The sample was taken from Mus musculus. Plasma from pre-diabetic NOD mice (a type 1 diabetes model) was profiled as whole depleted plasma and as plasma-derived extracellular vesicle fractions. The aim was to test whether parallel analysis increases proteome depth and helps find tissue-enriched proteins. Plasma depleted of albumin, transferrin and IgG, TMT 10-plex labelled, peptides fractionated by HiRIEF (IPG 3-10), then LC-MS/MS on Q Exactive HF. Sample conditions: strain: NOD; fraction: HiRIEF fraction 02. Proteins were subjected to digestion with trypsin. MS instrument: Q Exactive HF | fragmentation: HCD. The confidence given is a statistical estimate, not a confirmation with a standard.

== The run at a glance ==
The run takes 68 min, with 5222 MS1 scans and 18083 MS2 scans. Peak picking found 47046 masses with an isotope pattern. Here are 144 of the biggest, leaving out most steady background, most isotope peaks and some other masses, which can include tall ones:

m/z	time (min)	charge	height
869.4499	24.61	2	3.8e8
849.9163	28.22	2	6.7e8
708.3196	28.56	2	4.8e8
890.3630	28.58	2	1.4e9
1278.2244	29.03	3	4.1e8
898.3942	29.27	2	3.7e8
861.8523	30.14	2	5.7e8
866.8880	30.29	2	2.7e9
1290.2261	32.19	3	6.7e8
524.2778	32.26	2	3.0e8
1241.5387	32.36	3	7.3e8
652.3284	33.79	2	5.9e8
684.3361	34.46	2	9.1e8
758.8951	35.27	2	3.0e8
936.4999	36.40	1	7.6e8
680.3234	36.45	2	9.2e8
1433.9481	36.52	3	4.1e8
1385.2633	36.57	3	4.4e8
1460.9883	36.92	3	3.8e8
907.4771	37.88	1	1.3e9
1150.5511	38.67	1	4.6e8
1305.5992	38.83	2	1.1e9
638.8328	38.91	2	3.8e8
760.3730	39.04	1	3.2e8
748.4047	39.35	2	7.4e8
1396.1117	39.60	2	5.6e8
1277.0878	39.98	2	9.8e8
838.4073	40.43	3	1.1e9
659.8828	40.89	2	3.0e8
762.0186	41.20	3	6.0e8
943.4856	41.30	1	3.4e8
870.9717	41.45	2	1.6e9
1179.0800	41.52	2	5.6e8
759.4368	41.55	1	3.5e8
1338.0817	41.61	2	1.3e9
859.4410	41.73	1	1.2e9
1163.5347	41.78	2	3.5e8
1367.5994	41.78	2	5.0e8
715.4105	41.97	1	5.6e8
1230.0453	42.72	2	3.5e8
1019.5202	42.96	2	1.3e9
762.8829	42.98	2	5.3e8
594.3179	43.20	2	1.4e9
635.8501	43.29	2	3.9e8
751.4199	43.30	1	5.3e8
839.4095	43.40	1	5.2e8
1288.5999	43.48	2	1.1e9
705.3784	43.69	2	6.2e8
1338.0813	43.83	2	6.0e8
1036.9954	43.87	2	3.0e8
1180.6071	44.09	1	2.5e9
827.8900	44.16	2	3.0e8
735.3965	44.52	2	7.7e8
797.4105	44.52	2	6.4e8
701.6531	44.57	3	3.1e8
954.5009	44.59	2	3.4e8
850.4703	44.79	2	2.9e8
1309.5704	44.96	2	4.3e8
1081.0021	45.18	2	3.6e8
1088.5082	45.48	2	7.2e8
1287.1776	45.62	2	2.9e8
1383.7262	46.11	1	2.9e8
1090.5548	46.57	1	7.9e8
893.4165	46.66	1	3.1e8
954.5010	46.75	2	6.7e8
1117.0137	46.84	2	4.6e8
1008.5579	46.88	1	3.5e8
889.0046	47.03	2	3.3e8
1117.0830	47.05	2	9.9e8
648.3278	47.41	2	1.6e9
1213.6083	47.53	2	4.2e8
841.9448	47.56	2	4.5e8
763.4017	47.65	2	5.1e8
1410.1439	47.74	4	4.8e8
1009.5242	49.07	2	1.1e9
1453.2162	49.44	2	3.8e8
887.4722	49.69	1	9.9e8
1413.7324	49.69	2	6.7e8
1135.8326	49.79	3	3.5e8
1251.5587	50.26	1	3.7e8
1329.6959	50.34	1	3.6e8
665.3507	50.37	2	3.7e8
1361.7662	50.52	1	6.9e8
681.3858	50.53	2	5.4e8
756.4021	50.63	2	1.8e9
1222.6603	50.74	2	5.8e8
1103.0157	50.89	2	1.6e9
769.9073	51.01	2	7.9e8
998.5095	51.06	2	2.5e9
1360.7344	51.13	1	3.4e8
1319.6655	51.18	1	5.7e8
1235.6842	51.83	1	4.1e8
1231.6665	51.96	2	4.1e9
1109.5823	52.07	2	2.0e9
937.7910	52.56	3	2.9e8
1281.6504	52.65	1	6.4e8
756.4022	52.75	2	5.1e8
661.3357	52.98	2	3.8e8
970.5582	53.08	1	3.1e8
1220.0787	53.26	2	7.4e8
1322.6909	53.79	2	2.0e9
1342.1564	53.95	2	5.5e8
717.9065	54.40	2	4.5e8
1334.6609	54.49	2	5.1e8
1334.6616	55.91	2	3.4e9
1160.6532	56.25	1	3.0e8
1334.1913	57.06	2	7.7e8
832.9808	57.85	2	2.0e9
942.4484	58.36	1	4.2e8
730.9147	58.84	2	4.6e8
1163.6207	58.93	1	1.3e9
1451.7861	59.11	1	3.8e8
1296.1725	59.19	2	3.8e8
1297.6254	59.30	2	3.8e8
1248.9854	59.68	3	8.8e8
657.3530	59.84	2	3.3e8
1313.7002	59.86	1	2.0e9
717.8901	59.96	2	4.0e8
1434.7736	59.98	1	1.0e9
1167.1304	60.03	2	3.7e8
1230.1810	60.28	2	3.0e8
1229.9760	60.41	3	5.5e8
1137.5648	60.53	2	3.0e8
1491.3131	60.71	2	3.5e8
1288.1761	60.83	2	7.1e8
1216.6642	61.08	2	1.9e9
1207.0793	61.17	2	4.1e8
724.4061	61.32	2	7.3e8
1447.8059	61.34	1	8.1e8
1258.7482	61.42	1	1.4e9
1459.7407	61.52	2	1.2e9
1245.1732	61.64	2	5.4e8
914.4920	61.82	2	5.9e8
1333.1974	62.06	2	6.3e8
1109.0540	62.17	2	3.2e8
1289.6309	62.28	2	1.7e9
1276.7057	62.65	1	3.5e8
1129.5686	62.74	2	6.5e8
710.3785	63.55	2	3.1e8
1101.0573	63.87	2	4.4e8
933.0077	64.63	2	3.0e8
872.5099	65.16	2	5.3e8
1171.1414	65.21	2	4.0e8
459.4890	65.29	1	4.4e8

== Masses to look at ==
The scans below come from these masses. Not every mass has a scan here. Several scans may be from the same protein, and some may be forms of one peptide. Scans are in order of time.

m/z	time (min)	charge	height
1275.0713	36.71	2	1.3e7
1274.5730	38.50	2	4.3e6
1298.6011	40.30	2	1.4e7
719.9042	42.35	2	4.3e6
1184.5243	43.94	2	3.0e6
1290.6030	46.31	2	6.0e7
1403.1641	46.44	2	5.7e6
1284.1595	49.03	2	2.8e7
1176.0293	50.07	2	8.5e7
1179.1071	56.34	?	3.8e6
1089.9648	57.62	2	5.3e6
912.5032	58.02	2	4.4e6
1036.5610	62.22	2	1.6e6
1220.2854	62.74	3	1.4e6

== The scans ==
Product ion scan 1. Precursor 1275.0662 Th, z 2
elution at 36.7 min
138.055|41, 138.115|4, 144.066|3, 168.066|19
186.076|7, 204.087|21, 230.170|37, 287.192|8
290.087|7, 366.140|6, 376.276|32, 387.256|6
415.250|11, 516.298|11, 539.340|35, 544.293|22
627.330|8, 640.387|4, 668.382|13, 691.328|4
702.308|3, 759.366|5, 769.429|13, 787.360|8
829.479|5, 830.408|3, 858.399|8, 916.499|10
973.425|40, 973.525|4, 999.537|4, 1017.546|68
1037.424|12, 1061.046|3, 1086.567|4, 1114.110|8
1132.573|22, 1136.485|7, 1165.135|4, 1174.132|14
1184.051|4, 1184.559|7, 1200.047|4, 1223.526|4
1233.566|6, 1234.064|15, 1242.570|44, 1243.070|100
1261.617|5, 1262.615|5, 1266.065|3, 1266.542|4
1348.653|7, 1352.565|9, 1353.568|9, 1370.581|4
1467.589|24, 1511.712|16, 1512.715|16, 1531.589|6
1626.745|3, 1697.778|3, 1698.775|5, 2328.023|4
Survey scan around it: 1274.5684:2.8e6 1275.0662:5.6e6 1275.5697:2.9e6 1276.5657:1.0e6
Assignment: [+229.1629]-GQEM[+15.9949]C[+57.0215]ADYSEN[+0.9840]TFTEYK[+229.1629] as its M+1 isotope, 90%
From: Vitamin D-binding protein (Gc, P21614)
Fragment matches: tag ion (230.170), b1 (287.192), y1 (376.276), a2 (387.256), b2 (415.250), a3 (516.298), y2 (539.340), b3 (544.293), b4-CH4SO (627.330), y3 (668.382), b4 (691.328), y4 (769.429), b5-CH4SO (787.360), b6-CH4SO (858.399), y5 (916.499), b7-CH4SO (973.425), y6-H2O (999.537), y6 (1017.546), b7 (1037.424), y7 (1132.573), b8-CH4SO (1136.485), b9-CH4SO (1223.526), precursor-CH4SO++ (1242.570), precursor-CH4SO++ isotope (1243.070), y8 (1261.617), y8 isotope (1262.615), precursor-NH3++ (1266.065), y9 (1348.653), b10-CH4SO (1352.565), b10-CH4SO isotope (1353.568), b11-CH4SO (1467.589), y10 (1511.712), y10 isotope (1512.715), b11 (1531.589), y11 (1626.745), y12 (1697.778), y12 isotope (1698.775)

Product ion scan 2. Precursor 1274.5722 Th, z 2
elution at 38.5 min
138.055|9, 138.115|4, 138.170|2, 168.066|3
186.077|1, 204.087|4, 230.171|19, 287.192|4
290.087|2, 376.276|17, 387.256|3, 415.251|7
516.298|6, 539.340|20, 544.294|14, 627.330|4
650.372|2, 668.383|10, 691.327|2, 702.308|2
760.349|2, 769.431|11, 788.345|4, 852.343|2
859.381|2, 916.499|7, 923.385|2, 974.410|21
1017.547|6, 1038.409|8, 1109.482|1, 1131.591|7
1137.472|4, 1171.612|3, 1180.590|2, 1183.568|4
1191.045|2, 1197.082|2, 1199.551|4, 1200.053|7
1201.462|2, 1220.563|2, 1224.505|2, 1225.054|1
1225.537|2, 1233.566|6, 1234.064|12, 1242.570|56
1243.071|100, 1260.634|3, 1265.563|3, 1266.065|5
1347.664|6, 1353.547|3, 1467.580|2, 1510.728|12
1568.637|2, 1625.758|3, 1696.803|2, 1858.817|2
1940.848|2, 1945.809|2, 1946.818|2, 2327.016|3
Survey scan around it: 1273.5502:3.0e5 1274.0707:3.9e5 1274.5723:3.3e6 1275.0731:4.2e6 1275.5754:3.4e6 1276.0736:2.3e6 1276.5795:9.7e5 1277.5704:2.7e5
Assignment: not identified

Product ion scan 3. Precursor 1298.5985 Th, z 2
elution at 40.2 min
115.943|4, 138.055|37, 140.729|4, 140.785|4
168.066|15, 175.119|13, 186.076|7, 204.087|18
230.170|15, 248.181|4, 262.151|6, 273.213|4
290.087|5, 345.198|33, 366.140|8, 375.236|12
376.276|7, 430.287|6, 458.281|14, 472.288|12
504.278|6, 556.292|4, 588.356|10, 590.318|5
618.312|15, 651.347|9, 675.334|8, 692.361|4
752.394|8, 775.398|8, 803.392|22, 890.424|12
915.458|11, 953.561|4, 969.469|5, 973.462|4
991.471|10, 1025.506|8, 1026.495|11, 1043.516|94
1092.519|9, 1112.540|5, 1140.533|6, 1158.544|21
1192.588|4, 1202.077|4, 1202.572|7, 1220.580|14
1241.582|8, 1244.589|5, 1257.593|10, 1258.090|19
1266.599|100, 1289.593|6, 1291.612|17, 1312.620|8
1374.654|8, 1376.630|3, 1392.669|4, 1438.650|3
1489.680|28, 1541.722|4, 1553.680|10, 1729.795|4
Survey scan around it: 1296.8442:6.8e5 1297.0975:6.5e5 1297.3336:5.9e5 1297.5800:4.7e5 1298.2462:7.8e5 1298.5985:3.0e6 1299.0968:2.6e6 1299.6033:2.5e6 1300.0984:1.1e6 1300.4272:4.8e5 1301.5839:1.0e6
Assignment: [+229.1629]-DLC[+57.0215]GQSTTQAM[+15.9949]DQYTFELSR, 99%
From: Vitamin D-binding protein (Gc, P21614)
Fragment matches: y1 (175.119), tag ion (230.170), y2 (262.151), b1 (345.198), y3 (375.236), a2 (430.287), b2 (458.281), y4 (504.278), a3 (590.318), b3 (618.312), y5 (651.347), b4 (675.334), y6 (752.394), a5 (775.398), b5 (803.392), b6 (890.424), y7 (915.458), b7-H2O (973.462), b7 (991.471), y8-H2O (1025.506), y8-NH3 (1026.495), y8 (1043.516), b8 (1092.519), y9-H2O (1140.533), y9 (1158.544), a9 (1192.588), b9-H2O (1202.572), b9 (1220.580), y10-CH4SO (1241.582), precursor-CH4SO++ (1266.599), precursor-H2O++ (1289.593), b10 (1291.612), y11-CH4SO (1312.620), b11-CH4SO (1374.654), b11 (1438.650), b12-CH4SO (1489.680), y13-CH4SO (1541.722), b12 (1553.680), y15-CH4SO (1729.795)

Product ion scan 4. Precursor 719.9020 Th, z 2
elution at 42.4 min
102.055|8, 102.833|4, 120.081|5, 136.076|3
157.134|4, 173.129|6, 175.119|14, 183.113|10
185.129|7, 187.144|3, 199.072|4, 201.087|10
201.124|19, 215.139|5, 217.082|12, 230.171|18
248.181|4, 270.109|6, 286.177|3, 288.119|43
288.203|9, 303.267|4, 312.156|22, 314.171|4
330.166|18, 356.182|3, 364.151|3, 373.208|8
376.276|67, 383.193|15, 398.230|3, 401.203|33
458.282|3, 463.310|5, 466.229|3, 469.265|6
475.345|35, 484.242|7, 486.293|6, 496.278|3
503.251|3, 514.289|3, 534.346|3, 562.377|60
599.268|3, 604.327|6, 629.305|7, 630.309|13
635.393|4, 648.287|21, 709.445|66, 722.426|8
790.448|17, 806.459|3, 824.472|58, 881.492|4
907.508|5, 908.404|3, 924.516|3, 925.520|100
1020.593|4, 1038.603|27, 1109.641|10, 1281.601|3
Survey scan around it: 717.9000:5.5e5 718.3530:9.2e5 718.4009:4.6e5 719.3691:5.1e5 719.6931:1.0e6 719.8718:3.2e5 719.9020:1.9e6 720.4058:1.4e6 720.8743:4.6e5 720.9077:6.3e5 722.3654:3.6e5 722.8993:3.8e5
Assignment: LSEALTDFSVK[+229.1629], 99%
From: Plasma protease C1 inhibitor (Serping1, P97290)
Fragment matches: imm. E (102.055), imm. F (120.081), AL-CO internal (157.134), a2 (173.129), b2-H2O (183.113), AL internal (185.129), LT-CO internal (187.144), SE-H2O internal (199.072), EA internal (201.087), b2 (201.124), LT internal (215.139), SE internal (217.082), tag ion (230.171), SEA-H2O internal (270.109), ALT internal (286.177), SEA internal (288.119), b3-H2O (312.156), EAL internal (314.171), b3 (330.166), TDF internal (364.151), a4 (373.208), y1 (376.276), b4-H2O (383.193), b4 (401.203), y2 (475.345), a5 (486.293), b5-H2O (496.278), b5 (514.289), y3 (562.377), y4 (709.445), y5-H2O (806.459), y5 (824.472), y6-H2O (907.508), y6 (925.520), y7-H2O (1020.593), y7 (1038.603), y8 (1109.641)

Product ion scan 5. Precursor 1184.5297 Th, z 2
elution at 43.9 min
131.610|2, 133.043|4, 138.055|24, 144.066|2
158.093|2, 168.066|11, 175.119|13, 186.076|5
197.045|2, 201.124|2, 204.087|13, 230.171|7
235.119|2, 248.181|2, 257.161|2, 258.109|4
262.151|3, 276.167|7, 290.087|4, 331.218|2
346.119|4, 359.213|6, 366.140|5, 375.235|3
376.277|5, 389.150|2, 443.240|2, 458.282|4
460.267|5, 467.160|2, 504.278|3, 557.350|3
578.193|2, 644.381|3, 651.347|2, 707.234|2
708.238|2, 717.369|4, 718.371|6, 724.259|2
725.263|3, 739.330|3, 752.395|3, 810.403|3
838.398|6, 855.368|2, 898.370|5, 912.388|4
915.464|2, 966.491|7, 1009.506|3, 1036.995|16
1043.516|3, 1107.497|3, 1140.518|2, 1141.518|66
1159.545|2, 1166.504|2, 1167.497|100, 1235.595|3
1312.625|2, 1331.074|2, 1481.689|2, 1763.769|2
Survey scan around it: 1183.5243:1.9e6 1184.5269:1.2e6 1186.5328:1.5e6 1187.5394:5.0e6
Relative to scan 3, the neutral mass is about 228.14 Da lighter. Shared peaks include scan 3's y1, y2, y3, y4, y5, y6, y7 and y8.
Assignment: [+229.1629]-C[+57.0215]GQSTTQAM[+15.9949]DQYTFELSR, 85%
From: Vitamin D-binding protein (Gc, P21614)
Fragment matches: imm. C(cam) (133.043), y1-NH3 (158.093), y1 (175.119), tag ion (230.171), y2 (262.151), y3 (375.235), y4 (504.278), y5 (651.347), y6 (752.395), y7 (915.464), y8 (1043.516), y9-NH3 (1141.518), y11-CH4SO (1312.625)

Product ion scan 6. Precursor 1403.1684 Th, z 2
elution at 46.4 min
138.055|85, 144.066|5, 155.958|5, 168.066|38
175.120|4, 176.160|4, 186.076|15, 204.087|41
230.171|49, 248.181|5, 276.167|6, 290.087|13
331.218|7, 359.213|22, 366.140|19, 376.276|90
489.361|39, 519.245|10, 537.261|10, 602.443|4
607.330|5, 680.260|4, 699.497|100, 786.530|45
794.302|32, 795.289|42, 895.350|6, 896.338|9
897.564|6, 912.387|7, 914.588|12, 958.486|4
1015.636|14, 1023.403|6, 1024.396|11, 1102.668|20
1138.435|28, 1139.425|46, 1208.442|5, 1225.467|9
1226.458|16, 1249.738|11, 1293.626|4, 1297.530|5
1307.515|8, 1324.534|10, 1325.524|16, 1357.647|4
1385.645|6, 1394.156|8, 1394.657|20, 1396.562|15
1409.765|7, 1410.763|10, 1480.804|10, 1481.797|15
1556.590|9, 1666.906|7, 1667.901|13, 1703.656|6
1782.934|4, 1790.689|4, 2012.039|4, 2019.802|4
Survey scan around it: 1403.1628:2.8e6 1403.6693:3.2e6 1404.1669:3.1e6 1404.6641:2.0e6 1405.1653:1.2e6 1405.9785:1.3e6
Assignment: [+229.1629]-EC[+57.0215]C[+57.0215]DTQ[+0.9840]DSVAC[+57.0215]FSTQSPLLK[+229.1629], 90%
From: Vitamin D-binding protein (Gc, P21614)
Fragment matches: tag ion (230.171), a1 (331.218), b1 (359.213), y1 (376.276), y2 (489.361), b2 (519.245), y3 (602.443), y4 (699.497), y5 (786.530), b4 (794.302), b5 (895.350), y6-NH3 (897.564), y6 (914.588), y7 (1015.636), b6 (1024.396), y8 (1102.668), b7 (1139.425), b8-H2O (1208.442), b8 (1226.458), y9 (1249.738), a9 (1297.530), b9-H2O (1307.515), b9 (1325.524), precursor-H2O++ (1394.156), precursor-NH3++ (1394.657), b10 (1396.562), y10 (1409.765), y10 isotope (1410.763), y11 (1480.804), y11 isotope (1481.797), b11 (1556.590), y13 (1666.906), y13 isotope (1667.901), b12 (1703.656), b13 (1790.689), y16 (2012.039), b15 (2019.802)

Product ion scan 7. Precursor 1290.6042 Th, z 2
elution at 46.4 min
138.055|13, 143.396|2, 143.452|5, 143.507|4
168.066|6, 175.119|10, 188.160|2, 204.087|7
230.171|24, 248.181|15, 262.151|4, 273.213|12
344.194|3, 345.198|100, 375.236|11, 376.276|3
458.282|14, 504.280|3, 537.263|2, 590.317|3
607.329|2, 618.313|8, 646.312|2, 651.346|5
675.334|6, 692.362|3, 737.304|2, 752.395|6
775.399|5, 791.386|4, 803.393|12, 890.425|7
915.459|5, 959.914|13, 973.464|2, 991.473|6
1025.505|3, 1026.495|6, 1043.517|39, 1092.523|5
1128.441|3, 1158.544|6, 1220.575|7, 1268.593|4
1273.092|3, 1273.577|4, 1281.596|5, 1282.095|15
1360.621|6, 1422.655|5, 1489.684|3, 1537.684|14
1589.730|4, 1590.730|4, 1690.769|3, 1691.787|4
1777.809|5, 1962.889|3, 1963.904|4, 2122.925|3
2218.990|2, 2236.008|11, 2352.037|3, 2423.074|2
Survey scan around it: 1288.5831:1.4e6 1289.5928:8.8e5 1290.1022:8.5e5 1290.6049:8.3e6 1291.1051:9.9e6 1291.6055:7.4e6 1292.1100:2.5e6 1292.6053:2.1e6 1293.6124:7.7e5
Against scan 3, this peptide measures about 15.99 Da lighter. Recurring here: scan 3's y2, y3, y4, y5, y6, y7, y8 and y9. Moved by the same mass: that scan's b11 to 1422.655, b12 to 1537.684.
Assignment: [+229.1629]-DLC[+57.0215]GQSTTQAMDQYTFELSR, 99%
From: Vitamin D-binding protein (Gc, P21614)
Fragment matches: y1 (175.119), tag ion (230.171), y2 (262.151), b1 (345.198), y3 (375.236), b2 (458.282), y4 (504.280), a3 (590.317), b3 (618.313), y5 (651.346), b4 (675.334), y6 (752.395), a5 (775.399), b5 (803.393), b6 (890.425), y7 (915.459), b7-H2O (973.464), b7 (991.473), y8-H2O (1025.505), y8-NH3 (1026.495), y8 (1043.517), b8 (1092.523), y9 (1158.544), b9 (1220.575), precursor-H2O++ (1281.596), precursor-NH3++ (1282.095), y11 (1360.621), b11 (1422.655), b12 (1537.684), y13 (1589.730), y13 isotope (1590.730), y14 (1690.769), y14 isotope (1691.787), y15 (1777.809), y17 (1962.889), y17 isotope (1963.904), y18 (2122.925), y19-NH3 (2218.990), y19 (2236.008)

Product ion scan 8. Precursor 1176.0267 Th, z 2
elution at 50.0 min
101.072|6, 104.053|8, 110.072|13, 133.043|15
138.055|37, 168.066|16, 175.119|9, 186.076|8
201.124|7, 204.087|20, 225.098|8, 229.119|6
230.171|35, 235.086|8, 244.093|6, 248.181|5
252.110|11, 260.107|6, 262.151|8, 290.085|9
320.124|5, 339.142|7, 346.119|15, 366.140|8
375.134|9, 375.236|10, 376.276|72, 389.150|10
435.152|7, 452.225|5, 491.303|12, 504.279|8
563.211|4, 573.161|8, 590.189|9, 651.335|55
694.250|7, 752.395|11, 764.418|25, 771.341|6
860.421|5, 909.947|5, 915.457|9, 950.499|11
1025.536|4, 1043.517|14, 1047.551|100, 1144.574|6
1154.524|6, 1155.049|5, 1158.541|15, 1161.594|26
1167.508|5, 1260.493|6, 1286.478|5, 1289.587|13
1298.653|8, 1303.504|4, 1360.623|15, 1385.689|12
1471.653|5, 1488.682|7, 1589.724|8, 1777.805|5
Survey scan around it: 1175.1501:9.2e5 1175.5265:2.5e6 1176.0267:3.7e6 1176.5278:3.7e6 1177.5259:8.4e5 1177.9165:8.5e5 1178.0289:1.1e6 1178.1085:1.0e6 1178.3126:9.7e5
Against scan 7, this peptide measures about 229.16 Da lighter. Shared peaks include that scan's y4, y6, y7, y8, y9, y11, y13 and y15. Shifted by that mass: scan 7's b3 to 389.150.
Assignment: DLC[+57.0215]GQSTTQAMDQYTFELSR, 90%
From: Vitamin D-binding protein (Gc, P21614)
Fragment matches: imm. Q (101.072), imm. M (104.053), imm. C(cam) (133.043), y1 (175.119), a2 (201.124), b2 (229.119), y2 (262.151), C[+57.0215]GQ internal (346.119), MDQ internal (375.134), y3 (375.236), b3 (389.150), y4 (504.279), y6 (752.395), y7 (915.457), y8 (1043.517), y9 (1158.541), precursor-NH3++ (1167.508), y10 (1289.587), y11 (1360.623), y12-NH3 (1471.653), y12 (1488.682), y13 (1589.724), y15 (1777.805)

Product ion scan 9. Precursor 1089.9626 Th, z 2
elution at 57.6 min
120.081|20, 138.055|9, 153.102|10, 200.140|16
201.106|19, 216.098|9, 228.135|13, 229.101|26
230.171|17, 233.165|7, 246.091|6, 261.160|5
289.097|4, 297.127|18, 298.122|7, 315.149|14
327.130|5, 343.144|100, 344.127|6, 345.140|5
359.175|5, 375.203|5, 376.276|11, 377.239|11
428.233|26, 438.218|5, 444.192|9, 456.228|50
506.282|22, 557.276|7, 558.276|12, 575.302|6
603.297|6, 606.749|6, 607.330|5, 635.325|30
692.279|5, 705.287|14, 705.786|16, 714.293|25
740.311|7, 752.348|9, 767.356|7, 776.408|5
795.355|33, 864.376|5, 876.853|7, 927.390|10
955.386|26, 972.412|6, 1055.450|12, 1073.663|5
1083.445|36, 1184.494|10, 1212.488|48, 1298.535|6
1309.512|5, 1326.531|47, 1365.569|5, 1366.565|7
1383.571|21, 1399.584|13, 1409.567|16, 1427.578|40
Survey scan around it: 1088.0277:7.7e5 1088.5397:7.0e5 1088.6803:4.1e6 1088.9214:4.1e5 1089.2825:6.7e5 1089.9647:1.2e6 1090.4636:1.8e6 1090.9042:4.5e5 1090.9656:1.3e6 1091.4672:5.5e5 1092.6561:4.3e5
Assignment: [+229.1629]-FEEC[+57.0215]C[+57.0215]QENTPMNIFM, 99%
From: Vitamin D-binding protein (Gc, P21614)
Fragment matches: imm. F (120.081), tag ion (230.171), y2 (297.127), ENT-H2O internal (327.130), PMN internal (343.144), ENT internal (345.140), MNI internal (359.175), NIF internal (375.203), b1 (377.239), NTPM internal (444.192), PMNI internal (456.228), b2 (506.282), PMNIF internal (603.297), a3 (607.330), b3 (635.325), y6 (752.348), a4 (767.356), b4 (795.355), a5 (927.390), b5 (955.386), a6 (1055.450), b6 (1083.445), a7 (1184.494), b7 (1212.488), a8 (1298.535), b8-NH3 (1309.512), b8 (1326.531), y11-H2O (1366.565), a9 (1399.584), b9-H2O (1409.567), b9 (1427.578)

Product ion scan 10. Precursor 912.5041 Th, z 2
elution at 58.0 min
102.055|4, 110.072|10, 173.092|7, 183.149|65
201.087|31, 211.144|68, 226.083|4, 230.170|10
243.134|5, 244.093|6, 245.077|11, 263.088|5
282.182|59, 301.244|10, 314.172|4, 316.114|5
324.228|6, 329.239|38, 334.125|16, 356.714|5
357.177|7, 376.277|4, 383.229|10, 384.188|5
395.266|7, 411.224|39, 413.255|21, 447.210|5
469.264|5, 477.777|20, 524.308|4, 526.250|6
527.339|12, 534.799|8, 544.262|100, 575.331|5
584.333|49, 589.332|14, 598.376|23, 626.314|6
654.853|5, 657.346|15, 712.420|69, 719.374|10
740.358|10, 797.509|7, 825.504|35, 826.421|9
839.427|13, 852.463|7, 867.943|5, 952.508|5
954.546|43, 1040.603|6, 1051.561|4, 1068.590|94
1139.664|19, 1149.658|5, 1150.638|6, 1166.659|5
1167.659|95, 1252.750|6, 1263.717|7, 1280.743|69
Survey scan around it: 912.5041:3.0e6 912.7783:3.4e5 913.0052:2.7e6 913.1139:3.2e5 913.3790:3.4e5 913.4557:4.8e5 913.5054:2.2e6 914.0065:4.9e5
Assignment: [+229.1629]-VPTANLENVLPLAED, 99%
From: Vitamin D-binding protein (Gc, P21614)
Fragment matches: imm. E (102.055), TA internal (173.092), LP-CO internal (183.149), AE internal (201.087), LP internal (211.144), EN-H2O internal (226.083), tag ion (230.170), LE internal (243.134), EN internal (244.093), y2-H2O (245.077), y2 (263.088), PLA internal (282.182), a1 (301.244), LAE internal (314.172), y3-H2O (316.114), LPL internal (324.228), b1 (329.239), y3 (334.125), NLE internal (357.177), PTAN internal (384.188), LPLA internal (395.266), PLAE internal (411.224), y4 (447.210), y5-H2O (526.250), b3 (527.339), y5 (544.262), b4 (598.376), PTANLE internal (626.314), y6 (657.346), b5 (712.420), a6 (797.509), b6 (825.504), b7 (954.546), b8-NH3 (1051.561), b8 (1068.590), a9 (1139.664), b9-H2O (1149.658), b9-NH3 (1150.638), b9 (1167.659), a10 (1252.750), b10-NH3 (1263.717), b10 (1280.743)

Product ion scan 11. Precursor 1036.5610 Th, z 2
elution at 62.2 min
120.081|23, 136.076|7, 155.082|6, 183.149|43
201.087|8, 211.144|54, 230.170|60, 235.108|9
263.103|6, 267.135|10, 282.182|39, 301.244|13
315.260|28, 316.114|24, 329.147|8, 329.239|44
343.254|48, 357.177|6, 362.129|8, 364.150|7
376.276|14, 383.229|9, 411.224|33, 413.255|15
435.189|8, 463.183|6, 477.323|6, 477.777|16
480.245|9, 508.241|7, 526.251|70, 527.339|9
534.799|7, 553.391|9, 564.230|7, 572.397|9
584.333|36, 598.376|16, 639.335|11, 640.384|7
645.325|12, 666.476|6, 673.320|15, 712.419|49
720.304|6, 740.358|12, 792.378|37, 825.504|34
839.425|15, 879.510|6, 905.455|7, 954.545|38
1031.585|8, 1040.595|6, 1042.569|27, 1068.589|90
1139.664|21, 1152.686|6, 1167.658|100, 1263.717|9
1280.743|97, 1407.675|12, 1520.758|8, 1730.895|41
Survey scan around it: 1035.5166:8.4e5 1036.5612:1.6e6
Compared with scan 10, the neutral mass is about 248.11 Da heavier. Shared peaks include scan 10's b3, b4, b5, b6, b7, b8, b9 and b10. Shifted by that mass: scan 10's y5 to 792.378 (y7 here), y6 to 905.455 (y8 here).
Assignment: [+229.1629]-VPTANLENVLPLAEDFT, 99%
From: Vitamin D-binding protein (Gc, P21614)
Fragment matches: imm. F (120.081), LP-CO internal (183.149), AE internal (201.087), LP internal (211.144), tag ion (230.170), DF-CO internal (235.108), DF internal (263.103), y2 (267.135), PLA internal (282.182), a1 (301.244), AED internal (316.114), b1 (329.239), NLE internal (357.177), y3-H2O (364.150), PLAE internal (411.224), AEDF internal (463.183), PLAED internal (526.251), b3 (527.339), y5-H2O (564.230), b4 (598.376), PLAEDF internal (673.320), b5 (712.419), y7 (792.378), b6 (825.504), y8 (905.455), b7 (954.545), a8 (1040.595), b8 (1068.589), a9 (1139.664), b9 (1167.658), b10-NH3 (1263.717), b10 (1280.743)

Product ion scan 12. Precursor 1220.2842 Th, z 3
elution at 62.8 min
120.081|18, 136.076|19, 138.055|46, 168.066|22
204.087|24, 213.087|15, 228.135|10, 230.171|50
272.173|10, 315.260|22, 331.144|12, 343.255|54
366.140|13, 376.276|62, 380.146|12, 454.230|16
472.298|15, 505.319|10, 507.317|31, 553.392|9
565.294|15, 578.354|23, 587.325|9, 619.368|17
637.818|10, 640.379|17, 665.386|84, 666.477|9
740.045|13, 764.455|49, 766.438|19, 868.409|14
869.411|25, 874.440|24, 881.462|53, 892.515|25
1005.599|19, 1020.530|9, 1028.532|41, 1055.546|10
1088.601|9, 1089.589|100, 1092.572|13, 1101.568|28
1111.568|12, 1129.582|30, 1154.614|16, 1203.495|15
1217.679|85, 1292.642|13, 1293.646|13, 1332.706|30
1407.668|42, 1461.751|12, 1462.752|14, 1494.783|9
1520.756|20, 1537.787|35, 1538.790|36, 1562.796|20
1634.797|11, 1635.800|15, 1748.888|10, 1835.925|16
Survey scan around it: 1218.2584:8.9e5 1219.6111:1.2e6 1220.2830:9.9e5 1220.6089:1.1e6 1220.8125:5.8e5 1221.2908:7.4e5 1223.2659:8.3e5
Assignment: [+229.1629]-LEFFDFTYDLNLC[+57.0215]GLTEDP[+15.9949]DLQVSAMK[+229.1629] as its M+3 isotope, 90%
From: Plasma protease C1 inhibitor (Serping1, P97290)
Fragment matches: imm. F (120.081), imm. Y (136.076), LN internal (228.135), tag ion (230.171), a1 (315.260), LC[+57.0215]G internal (331.144), b1 (343.255), y1 (376.276), TYD internal (380.146), b2 (472.298), y2 (507.317), y3 (578.354), b3 (619.368), y4 (665.386), y5 (764.455), b4 (766.438), b5 (881.462), y6 (892.515), y7 (1005.599), b6 (1028.532), b7-H2O (1111.568), b7 (1129.582), b8 (1292.642), b8 isotope (1293.646), b9 (1407.668), b10 (1520.756), b11 (1634.797), b11 isotope (1635.800), y14 (1748.888)

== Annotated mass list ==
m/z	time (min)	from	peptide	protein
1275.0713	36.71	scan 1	[+229.1629]-GQEM[+15.9949]C[+57.0215]ADYSEN[+0.9840]TFTEYK[+229.1629] as its M+1 isotope	Gc
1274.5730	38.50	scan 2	unknown	-
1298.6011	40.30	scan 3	[+229.1629]-DLC[+57.0215]GQSTTQAM[+15.9949]DQYTFELSR	Gc
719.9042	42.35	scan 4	LSEALTDFSVK[+229.1629]	Serping1
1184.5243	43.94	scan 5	[+229.1629]-C[+57.0215]GQSTTQAM[+15.9949]DQYTFELSR	Gc
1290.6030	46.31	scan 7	[+229.1629]-DLC[+57.0215]GQSTTQAMDQYTFELSR	Gc
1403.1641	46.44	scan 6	[+229.1629]-EC[+57.0215]C[+57.0215]DTQ[+0.9840]DSVAC[+57.0215]FSTQSPLLK[+229.1629]	Gc
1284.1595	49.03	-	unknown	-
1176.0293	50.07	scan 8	DLC[+57.0215]GQSTTQAMDQYTFELSR	Gc
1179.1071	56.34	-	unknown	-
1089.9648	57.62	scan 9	[+229.1629]-FEEC[+57.0215]C[+57.0215]QENTPMNIFM	Gc
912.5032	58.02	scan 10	[+229.1629]-VPTANLENVLPLAED	Gc
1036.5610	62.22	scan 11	[+229.1629]-VPTANLENVLPLAEDFT	Gc
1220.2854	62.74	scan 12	[+229.1629]-LEFFDFTYDLNLC[+57.0215]GLTEDP[+15.9949]DLQVSAMK[+229.1629] as its M+3 isotope	Serping1

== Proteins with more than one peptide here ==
- Scans 1, 3, 5, 6, 7, 8, 9, 10 and 11: 7 peptides of Vitamin D-binding protein (Gc, P21614). These scans cover residues 243-259, 296-310, 333-352, 374-393 and 403-419 of its 476 residues.
- Scans 4 and 12: 2 peptides of Plasma protease C1 inhibitor (Serping1, P97290). These scans cover residues 147-157 and 420-446 of its 504 residues.